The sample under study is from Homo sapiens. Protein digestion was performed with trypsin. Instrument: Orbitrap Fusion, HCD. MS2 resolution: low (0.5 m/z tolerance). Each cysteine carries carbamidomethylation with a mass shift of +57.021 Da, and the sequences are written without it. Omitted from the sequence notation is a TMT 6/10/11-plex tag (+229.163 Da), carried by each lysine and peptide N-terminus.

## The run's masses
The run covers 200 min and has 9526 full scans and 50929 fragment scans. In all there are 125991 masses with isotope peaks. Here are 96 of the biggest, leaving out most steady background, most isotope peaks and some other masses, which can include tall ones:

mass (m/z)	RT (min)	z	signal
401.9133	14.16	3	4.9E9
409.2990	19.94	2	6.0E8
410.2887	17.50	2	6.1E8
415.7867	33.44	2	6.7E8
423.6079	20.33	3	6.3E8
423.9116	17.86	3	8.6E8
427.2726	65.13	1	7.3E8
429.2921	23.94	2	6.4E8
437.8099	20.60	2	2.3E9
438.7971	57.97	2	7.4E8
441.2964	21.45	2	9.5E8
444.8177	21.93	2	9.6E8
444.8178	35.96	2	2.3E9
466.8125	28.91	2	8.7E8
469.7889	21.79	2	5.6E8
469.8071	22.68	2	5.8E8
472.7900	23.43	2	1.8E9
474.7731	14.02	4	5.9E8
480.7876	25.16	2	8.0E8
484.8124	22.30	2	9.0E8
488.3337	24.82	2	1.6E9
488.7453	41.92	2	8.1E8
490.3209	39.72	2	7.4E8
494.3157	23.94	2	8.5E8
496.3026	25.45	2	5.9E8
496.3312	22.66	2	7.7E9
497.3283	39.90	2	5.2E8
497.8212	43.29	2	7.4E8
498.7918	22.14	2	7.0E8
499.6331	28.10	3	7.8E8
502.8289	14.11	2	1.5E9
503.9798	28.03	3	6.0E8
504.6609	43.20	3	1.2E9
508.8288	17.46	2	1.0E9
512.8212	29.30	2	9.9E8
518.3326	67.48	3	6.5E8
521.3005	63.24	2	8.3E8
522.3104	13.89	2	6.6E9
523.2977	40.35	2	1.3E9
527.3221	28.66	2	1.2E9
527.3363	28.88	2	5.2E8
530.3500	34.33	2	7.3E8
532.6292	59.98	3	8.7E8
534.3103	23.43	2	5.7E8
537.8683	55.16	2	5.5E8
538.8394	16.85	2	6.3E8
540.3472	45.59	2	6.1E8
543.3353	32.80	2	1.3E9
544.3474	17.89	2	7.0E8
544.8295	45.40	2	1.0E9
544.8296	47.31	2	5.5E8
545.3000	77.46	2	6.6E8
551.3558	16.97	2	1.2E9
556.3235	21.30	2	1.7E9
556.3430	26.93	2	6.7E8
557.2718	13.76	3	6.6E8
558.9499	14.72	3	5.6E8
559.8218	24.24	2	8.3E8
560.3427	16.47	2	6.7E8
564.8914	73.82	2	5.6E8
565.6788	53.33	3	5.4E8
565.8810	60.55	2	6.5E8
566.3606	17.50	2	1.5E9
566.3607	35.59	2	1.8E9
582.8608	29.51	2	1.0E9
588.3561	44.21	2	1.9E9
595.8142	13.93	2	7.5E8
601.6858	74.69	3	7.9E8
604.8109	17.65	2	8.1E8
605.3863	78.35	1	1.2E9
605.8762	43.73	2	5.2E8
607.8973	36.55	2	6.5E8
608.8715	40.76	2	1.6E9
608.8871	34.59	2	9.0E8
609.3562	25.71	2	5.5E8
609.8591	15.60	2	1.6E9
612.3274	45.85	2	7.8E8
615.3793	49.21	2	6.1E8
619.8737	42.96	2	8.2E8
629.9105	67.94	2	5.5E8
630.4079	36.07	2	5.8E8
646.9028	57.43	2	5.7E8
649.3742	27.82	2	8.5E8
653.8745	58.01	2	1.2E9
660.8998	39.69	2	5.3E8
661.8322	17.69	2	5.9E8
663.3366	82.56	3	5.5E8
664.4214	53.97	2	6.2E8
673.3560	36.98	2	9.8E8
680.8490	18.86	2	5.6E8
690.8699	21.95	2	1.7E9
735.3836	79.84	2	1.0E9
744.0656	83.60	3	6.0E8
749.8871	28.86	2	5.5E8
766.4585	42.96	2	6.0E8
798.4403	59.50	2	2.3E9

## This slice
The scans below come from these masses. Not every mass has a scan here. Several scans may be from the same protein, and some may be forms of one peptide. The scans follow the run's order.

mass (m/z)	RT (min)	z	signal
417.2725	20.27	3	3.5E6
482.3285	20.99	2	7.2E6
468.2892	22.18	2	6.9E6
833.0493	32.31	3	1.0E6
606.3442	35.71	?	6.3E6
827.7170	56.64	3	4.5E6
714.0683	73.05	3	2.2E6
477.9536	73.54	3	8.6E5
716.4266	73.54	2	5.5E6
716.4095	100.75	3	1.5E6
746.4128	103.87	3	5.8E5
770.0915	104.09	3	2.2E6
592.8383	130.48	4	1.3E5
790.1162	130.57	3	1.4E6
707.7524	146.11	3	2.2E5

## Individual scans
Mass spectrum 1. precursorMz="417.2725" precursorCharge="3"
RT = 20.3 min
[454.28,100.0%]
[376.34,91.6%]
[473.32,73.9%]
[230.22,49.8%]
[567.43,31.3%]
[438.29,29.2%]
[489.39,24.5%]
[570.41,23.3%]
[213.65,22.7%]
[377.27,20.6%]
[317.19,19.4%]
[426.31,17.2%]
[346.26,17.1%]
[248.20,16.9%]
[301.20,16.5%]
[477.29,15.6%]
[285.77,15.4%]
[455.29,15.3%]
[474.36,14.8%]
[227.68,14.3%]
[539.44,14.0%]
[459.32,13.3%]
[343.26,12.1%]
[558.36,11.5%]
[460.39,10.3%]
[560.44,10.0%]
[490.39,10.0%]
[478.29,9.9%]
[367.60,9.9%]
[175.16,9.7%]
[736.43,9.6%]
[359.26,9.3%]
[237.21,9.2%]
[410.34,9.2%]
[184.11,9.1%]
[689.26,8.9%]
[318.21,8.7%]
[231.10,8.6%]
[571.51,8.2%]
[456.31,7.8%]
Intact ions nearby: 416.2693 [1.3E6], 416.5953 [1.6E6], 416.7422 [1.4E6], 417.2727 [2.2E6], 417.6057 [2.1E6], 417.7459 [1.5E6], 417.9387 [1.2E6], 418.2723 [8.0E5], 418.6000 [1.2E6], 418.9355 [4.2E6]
Peak identities: {"b2^2": 227.68, "y2^2": 237.21, "y3^2": 285.77, "b1": 317.19, "y1-17": 359.26, "y1": 376.34, "y1 13C": 377.27, "a2": 426.31, "b2": 454.28, "b2 13C": 455.29, "y2": 473.32, "y2 13C": 474.36, "a3": 539.44, "b3": 567.43, "y3": 570.41, "y3 13C": 571.51}
Call: SHILPPK
Certainty: 98%
Source protein: DNA mismatch repair protein Mlh1 (MLH1, P40692)

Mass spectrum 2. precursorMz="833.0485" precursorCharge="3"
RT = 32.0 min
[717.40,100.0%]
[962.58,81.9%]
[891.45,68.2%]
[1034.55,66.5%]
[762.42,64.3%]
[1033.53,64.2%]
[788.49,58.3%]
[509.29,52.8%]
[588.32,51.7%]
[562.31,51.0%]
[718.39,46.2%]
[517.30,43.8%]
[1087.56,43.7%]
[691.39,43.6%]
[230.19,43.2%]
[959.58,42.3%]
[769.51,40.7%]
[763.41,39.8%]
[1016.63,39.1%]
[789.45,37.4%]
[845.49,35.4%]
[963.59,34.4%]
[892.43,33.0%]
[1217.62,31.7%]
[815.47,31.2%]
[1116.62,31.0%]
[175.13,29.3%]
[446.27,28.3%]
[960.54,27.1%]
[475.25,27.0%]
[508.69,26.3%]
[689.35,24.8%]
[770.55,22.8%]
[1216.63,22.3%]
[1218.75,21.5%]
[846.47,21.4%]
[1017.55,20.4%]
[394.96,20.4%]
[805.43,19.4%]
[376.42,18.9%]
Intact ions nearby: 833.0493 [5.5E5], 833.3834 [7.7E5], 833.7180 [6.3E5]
Peak identities: {"y1": 175.13, "b6^2": 394.96, "b2": 446.27, "y4": 475.25, "b3": 517.30, "y5": 562.31, "b4": 588.32, "a5": 689.35, "y6": 691.39, "b5": 717.40, "b5 13C": 718.39, "y7": 762.42, "y7 13C": 763.41, "b6": 788.49, "b6 13C": 789.45, "b7": 845.49, "b7 13C": 846.47, "y8": 891.45, "y8 13C": 892.43, "b8 or b18-18^2": 959.58, "y9": 962.58, "y9 13C": 963.59, "b9": 1016.63, "b9 13C": 1017.55, "y10": 1033.53, "b10": 1087.56, "b11": 1216.63}
Call: SEAAEAGNGAETM(+15.99)AAEAESAQTR
Certainty: 99%
Source protein: A-kinase anchor protein 8 (AKAP8, O43823)

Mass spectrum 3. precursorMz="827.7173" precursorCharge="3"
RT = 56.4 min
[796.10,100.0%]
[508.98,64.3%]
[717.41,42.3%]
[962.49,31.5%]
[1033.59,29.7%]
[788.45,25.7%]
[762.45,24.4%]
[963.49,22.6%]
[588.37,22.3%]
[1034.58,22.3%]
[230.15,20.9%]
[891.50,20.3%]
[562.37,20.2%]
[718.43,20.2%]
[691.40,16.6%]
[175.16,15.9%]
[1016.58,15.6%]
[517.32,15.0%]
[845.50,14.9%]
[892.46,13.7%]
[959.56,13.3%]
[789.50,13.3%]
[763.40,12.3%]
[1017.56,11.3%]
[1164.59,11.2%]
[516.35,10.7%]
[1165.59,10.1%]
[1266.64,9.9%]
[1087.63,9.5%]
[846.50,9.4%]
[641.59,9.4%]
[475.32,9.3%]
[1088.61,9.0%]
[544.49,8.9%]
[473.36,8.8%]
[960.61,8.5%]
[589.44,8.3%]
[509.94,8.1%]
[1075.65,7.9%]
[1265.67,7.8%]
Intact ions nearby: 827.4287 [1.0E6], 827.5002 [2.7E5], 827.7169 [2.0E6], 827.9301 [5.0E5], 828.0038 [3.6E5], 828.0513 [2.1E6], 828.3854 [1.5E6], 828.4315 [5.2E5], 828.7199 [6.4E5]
Compared with scan 2, this peptide measures about 15.99 Da lighter. Shared peaks include scan 2's y1, y4, y5, y6, y7, y8, y9 and y10.
Peak identities: {"y1": 175.16, "y4": 475.32, "b9^2": 508.98, "b3": 517.32, "y5": 562.37, "b4": 588.37, "b4 13C": 589.44, "y6": 691.40, "b5": 717.41, "b5 13C": 718.43, "y7": 762.45, "y7 13C": 763.40, "b6": 788.45, "b6 13C": 789.50, "b15^2": 796.10, "b7": 845.50, "b7 13C": 846.50, "y8": 891.50, "y8 13C": 892.46, "b8": 959.56, "y9": 962.49, "y9 13C": 963.49, "b9": 1016.58, "b9 13C": 1017.56, "y10": 1033.59, "y10 13C": 1034.58, "b10": 1087.63, "y11": 1164.59, "y11 13C": 1165.59, "y12": 1265.67}
Call: SEAAEAGNGAETMAAEAESAQTR
Certainty: 99%
Source protein: A-kinase anchor protein 8 (AKAP8, O43823)

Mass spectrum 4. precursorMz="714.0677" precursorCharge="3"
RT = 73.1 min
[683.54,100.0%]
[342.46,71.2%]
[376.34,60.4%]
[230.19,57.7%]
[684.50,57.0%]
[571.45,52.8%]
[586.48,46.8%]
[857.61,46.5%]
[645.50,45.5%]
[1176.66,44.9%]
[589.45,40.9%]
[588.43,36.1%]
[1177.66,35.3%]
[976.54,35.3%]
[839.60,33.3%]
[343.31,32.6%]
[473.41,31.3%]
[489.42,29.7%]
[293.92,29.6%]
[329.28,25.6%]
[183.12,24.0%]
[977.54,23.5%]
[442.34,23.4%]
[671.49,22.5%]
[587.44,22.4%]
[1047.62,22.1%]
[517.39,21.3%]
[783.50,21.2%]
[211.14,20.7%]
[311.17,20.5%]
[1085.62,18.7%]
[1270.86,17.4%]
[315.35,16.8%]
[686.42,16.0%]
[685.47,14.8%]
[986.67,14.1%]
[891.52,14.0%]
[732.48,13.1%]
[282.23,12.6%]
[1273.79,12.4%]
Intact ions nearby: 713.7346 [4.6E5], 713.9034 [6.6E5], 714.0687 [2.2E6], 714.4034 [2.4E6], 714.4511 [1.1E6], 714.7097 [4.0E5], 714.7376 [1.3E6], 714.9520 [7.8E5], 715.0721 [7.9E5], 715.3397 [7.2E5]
Peak identities: {"y3^2": 293.92, "y4^2": 342.46, "y1": 376.34, "y2 or a3": 489.42, "b3": 517.39, "y3": 586.48, "y3 13C": 587.44, "b4": 588.43, "b5": 645.50, "y4": 683.54, "y4 13C": 684.50, "b6": 732.48, "b8": 976.54, "b8 13C": 977.54, "b9": 1047.62, "b10": 1176.66, "b10 13C": 1177.66, "b11": 1273.79}
Call: SSIAGSEDAEPLAPPIK
Certainty: 99%
Source protein: Histone-lysine N-methyltransferase 2A (KMT2A, Q03164)

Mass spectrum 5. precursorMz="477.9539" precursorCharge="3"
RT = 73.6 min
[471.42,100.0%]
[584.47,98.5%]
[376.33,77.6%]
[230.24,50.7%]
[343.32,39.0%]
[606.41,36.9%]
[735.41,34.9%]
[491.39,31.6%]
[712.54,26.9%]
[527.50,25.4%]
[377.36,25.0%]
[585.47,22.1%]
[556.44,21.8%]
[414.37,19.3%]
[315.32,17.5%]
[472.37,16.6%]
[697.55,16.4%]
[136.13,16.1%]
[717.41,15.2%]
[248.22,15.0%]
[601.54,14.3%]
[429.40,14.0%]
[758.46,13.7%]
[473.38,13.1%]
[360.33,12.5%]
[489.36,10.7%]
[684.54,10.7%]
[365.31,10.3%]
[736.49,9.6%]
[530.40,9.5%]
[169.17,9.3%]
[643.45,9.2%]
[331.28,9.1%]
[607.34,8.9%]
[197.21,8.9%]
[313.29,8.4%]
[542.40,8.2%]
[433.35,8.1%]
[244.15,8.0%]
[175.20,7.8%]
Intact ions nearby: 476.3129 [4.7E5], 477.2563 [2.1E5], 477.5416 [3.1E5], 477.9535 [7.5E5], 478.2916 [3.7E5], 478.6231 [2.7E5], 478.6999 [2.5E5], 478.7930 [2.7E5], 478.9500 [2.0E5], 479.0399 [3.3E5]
Peak identities: {"a1": 315.32, "b1": 343.32, "y1": 376.33, "y1 13C": 377.36, "b2 or b6^2": 471.42, "y2": 491.39, "a3": 556.44, "b3": 584.47, "b3 13C": 585.47, "y3": 606.41, "y3 13C": 607.34, "b4": 697.55, "y4-18": 717.41, "y4": 735.41, "y4 13C": 736.49}
Call: LQLLEDDK
Certainty: 99%
Source protein: Poly [ADP-ribose] polymerase 1 (PARP1, P09874)

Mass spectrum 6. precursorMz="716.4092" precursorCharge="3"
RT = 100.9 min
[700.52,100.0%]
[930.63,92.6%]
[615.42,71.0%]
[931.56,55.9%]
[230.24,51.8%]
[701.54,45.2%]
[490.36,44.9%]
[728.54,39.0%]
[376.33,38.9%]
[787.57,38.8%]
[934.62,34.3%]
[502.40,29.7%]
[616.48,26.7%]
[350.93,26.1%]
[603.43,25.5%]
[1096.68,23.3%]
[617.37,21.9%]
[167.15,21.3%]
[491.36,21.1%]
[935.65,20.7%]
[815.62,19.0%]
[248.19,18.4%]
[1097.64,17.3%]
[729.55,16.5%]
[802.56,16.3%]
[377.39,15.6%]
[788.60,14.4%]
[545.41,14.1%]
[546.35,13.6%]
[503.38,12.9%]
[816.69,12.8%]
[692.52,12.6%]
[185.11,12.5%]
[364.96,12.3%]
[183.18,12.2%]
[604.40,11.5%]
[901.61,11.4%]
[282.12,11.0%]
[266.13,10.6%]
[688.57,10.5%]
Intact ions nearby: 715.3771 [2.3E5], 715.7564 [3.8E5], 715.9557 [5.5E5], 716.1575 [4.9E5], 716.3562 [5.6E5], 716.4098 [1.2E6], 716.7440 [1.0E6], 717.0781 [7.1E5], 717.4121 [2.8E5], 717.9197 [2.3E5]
Peak identities: {"y4^2": 350.93, "b5^2": 364.96, "y1": 376.33, "y2": 490.36, "b3": 502.40, "b3 13C": 503.38, "y3": 603.43, "y3 13C": 604.40, "b4": 615.42, "b4 13C": 616.48, "y4": 700.52, "y4 13C": 701.54, "b5": 728.54, "b5 13C": 729.55, "y5": 787.57, "y5 13C": 788.60, "b6": 815.62, "b6 13C": 816.69, "b7": 930.63, "b7 13C": 931.56, "y6": 934.62, "y6 13C": 935.65, "b9-18": 1096.68, "b9-18 13C": 1097.64}
Call: NSAILSDPSVFSPLNK
Certainty: 99%
Source protein: Histone-lysine N-methyltransferase 2A (KMT2A, Q03164)

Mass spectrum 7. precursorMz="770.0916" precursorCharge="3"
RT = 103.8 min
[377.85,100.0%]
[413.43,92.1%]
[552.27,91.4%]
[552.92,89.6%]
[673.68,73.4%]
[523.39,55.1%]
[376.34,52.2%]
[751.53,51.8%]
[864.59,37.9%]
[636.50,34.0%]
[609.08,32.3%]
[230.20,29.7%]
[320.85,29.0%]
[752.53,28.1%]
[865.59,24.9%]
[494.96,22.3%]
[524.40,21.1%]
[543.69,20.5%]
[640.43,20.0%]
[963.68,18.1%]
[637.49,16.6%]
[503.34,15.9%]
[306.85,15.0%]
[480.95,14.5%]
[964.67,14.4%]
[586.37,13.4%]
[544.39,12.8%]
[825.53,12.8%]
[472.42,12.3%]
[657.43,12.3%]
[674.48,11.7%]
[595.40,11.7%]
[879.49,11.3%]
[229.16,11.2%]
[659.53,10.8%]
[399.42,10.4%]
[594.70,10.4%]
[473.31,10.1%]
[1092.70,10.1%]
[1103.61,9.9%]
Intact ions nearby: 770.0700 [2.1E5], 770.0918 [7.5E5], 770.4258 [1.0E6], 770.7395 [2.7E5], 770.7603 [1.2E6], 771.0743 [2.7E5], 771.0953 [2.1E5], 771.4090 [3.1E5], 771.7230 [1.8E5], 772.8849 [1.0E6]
Peak identities: {"b4^2": 320.85, "y1": 376.34, "b5^2": 377.85, "b6^2": 413.43, "b7^2": 494.96, "b3": 503.34, "y2": 523.39, "y2 13C": 524.40, "b8^2": 552.27, "b9^2": 609.08, "y3": 636.50, "y3 13C": 637.49, "b4": 640.43, "b10^2": 673.68, "y4": 751.53, "y4 13C": 752.53, "b6": 825.53, "y5": 864.59, "y5 13C": 865.59, "y6": 963.68, "y7": 1092.70, "b8": 1103.61}
Call: ATTHNAYDLEVIDIFK
Certainty: 99%
Source protein: Poly [ADP-ribose] polymerase 1 (PARP1, P09874)

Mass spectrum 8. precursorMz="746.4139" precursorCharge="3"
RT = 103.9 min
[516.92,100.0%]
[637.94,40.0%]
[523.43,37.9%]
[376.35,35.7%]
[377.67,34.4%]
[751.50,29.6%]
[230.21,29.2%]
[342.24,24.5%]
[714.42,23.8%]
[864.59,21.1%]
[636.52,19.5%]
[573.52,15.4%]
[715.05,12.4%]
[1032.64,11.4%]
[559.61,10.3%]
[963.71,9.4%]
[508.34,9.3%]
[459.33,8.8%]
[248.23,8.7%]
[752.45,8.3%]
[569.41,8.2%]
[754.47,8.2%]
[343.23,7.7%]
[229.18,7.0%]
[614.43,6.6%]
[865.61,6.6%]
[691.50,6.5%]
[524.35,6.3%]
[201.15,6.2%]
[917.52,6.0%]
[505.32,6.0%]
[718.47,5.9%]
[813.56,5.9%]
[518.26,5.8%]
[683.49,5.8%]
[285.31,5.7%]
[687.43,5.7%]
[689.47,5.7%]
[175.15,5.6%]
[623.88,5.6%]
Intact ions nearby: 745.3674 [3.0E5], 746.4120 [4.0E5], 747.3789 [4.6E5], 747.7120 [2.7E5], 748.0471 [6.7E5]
Against scan 7, the neutral mass is about 71.03 Da lighter. Shared peaks include that scan's y1, y2, y3, y4, y5 and y6. Moved by the same mass, divided by the ion's charge: scan 7's b4 to 569.41 (b3 here), b4^2 to 285.31 (b3^2 here), b5^2 to 342.24 (b4^2 here), b6 to 754.47 (b5 here), b6^2 to 377.67 (b5^2 here).
Peak identities: {"b3^2": 285.31, "b4^2": 342.24, "y1": 376.35, "b5^2": 377.67, "b6^2": 459.33, "y2-18": 505.32, "b7^2": 516.92, "y2": 523.43, "y2 13C": 524.35, "b3": 569.41, "b8^2": 573.52, "y3": 636.52, "b9^2": 637.94, "b4": 683.49, "b10^2": 687.43, "y4": 751.50, "y4 13C": 752.45, "b5": 754.47, "y5": 864.59, "y5 13C": 865.61, "b6": 917.52, "y6": 963.71, "b7": 1032.64}
Call: TTHNAYDLEVIDIFK
Certainty: 99%
Source protein: Poly [ADP-ribose] polymerase 1 (PARP1, P09874)

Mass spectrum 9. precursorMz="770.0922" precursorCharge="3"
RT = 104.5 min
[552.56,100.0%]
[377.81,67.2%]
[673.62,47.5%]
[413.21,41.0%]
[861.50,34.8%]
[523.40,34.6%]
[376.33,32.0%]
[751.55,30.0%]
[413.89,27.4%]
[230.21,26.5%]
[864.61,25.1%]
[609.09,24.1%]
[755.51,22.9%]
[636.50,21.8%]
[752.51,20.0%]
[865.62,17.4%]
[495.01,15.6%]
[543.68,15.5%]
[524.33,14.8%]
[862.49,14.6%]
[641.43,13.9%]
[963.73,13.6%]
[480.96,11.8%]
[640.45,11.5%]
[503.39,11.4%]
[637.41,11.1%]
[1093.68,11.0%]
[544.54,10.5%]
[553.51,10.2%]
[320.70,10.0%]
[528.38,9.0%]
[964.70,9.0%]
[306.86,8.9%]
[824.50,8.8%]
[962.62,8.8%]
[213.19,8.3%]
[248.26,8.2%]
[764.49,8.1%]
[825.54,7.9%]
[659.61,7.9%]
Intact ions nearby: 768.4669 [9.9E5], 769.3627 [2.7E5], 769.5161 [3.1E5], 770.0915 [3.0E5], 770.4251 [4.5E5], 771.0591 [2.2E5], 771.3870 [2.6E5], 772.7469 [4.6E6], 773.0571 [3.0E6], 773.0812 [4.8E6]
The same precursor as scan 7. The peaks in common include that scan's b9^2, b10^2, y1, y2, y3, y4, y5 and y6.
Peak identities: {"b4^2": 320.70, "y1": 376.33, "b5^2": 377.81, "b6^2": 413.21, "b7^2": 495.01, "b3": 503.39, "y2": 523.40, "y2 13C": 524.33, "b8^2": 552.56, "b9^2": 609.09, "y3": 636.50, "y3 13C": 637.41, "b4": 640.45, "b10^2": 673.62, "y4": 751.55, "precursor-18^3": 764.49, "b6": 825.54, "y5": 864.61, "y5 13C": 865.62, "y6": 963.73, "y6 13C": 964.70}
Call: ATTHNAYDLEVIDIFK
Certainty: 99%
Source protein: Poly [ADP-ribose] polymerase 1 (PARP1, P09874)

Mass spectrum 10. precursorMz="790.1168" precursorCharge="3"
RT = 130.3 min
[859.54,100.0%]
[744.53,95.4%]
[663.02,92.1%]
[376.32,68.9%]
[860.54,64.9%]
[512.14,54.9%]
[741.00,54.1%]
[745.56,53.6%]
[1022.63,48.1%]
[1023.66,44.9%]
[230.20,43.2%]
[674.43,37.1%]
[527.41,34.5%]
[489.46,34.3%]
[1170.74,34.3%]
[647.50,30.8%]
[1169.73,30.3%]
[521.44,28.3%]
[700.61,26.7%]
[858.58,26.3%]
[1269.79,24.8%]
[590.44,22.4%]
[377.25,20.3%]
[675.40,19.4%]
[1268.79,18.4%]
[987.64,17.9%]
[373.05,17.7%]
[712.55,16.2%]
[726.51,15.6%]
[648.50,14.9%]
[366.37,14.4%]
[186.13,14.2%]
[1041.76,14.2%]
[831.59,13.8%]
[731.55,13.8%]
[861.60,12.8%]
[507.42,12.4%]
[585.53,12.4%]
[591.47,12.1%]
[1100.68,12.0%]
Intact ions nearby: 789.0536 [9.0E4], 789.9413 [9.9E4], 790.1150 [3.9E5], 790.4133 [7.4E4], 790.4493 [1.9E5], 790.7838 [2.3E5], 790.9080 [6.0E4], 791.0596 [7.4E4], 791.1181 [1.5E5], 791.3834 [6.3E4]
Peak identities: {"b5^2": 366.37, "y5^2": 373.05, "y1": 376.32, "y1 13C": 377.25, "y2": 489.46, "b3": 527.41, "b8^2": 585.53, "y3": 590.44, "y4": 647.50, "y4 13C": 648.50, "b4": 674.43, "b4 13C": 675.40, "y5-18": 726.51, "b5": 731.55, "y5": 744.53, "y5 13C": 745.56, "a6": 831.59, "y6": 858.58, "b6": 859.54, "b6 13C": 860.54, "y7": 987.64, "b7": 1022.63, "y8": 1100.68, "b8": 1169.73, "b9": 1268.79}
Call: SPLFGQYFVLENPGTIK
Certainty: 99%
Source protein: Mitochondrial amidoxime-reducing component 1 (MTARC1, Q5VT66)

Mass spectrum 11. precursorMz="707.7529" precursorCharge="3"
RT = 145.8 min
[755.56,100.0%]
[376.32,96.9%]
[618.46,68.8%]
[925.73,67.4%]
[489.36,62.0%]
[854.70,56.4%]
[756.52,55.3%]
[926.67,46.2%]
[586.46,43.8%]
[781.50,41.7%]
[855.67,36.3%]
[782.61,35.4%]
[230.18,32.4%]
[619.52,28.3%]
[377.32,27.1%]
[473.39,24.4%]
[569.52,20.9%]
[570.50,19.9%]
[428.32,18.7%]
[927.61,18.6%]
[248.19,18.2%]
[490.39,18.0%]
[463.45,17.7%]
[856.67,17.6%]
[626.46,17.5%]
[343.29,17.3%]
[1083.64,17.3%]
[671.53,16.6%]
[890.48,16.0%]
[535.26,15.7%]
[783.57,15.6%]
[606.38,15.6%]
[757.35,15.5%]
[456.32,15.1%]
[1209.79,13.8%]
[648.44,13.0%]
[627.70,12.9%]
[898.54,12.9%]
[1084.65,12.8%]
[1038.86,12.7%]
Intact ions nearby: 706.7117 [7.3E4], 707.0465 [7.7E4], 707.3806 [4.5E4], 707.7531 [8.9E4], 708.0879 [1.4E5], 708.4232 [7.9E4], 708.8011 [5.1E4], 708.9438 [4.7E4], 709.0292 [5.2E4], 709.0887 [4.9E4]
Peak identities: {"b1": 343.29, "y1": 376.32, "y1 13C": 377.32, "b2": 456.32, "b7^2": 463.45, "y2": 489.36, "y2 13C": 490.39, "b3": 569.52, "y3": 618.46, "y3 13C": 619.52, "b4": 626.46, "b5": 755.56, "b5 13C": 756.52, "y4": 781.50, "b6": 854.70, "b6 13C": 855.67, "y14^2": 890.48, "b7": 925.73, "b7 13C": 926.67, "b8": 1038.86, "y7": 1083.64, "y7 13C": 1084.65, "b10": 1209.79}
Call: ILLGEVALGNMYELK
Certainty: 99%
Source protein: Poly [ADP-ribose] polymerase 1 (PARP1, P09874)

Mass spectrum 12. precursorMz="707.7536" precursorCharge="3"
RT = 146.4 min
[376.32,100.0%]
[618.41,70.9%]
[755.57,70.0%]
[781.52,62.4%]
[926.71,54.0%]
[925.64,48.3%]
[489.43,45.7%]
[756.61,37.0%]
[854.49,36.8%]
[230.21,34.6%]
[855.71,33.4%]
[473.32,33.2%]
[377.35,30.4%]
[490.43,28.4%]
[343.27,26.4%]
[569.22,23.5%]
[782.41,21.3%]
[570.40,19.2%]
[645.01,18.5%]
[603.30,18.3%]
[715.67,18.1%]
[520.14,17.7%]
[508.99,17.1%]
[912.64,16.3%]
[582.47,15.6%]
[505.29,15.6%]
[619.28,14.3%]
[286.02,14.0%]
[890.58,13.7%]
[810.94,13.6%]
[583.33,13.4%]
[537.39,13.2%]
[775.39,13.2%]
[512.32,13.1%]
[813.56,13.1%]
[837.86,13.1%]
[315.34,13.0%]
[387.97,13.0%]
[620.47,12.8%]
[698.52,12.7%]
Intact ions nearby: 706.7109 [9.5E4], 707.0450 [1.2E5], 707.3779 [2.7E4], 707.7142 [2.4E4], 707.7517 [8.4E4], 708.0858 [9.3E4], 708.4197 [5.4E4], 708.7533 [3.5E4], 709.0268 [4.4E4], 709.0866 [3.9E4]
Same precursor as scan 11. Recurring here: scan 11's b1, b5, b6, b7, y1, y2, y3 and y4.
Peak identities: {"a1": 315.34, "b1": 343.27, "y1": 376.32, "y1 13C": 377.35, "y2": 489.43, "b8^2": 520.14, "y3": 618.41, "y3 13C": 619.28, "b5": 755.57, "b5 13C": 756.61, "y4": 781.52, "y4 13C": 782.41, "b6": 854.49, "y5": 912.64, "b7": 925.64}
Call: ILLGEVALGNMYELK
Certainty: 99%
Source protein: Poly [ADP-ribose] polymerase 1 (PARP1, P09874)

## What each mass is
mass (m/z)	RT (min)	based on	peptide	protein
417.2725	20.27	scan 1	SHILPPK	MLH1
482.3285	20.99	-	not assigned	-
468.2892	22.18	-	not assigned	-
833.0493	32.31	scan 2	SEAAEAGNGAETM(+15.99)AAEAESAQTR	AKAP8
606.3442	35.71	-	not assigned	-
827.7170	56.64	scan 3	SEAAEAGNGAETMAAEAESAQTR	AKAP8
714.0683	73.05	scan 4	SSIAGSEDAEPLAPPIK	KMT2A
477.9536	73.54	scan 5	LQLLEDDK	PARP1
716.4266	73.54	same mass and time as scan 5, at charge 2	LQLLEDDK	PARP1
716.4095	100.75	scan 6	NSAILSDPSVFSPLNK	KMT2A
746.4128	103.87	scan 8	TTHNAYDLEVIDIFK	PARP1
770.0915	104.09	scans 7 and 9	ATTHNAYDLEVIDIFK	PARP1
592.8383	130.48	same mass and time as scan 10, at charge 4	SPLFGQYFVLENPGTIK	MTARC1
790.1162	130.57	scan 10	SPLFGQYFVLENPGTIK	MTARC1
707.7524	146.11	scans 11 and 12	ILLGEVALGNMYELK	PARP1

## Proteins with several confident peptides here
- Scans 4 and 6: 2 peptides of Histone-lysine N-methyltransferase 2A (KMT2A, Q03164). These scans cover residues 186-201 and 1114-1130 of its 3969 residues.
- Scans 5, 7, 8, 9, 11 and 12: 4 peptides of Poly [ADP-ribose] polymerase 1 (PARP1, P09874). These scans cover residues 572-579, 823-838 and 919-933 of its 1014 residues.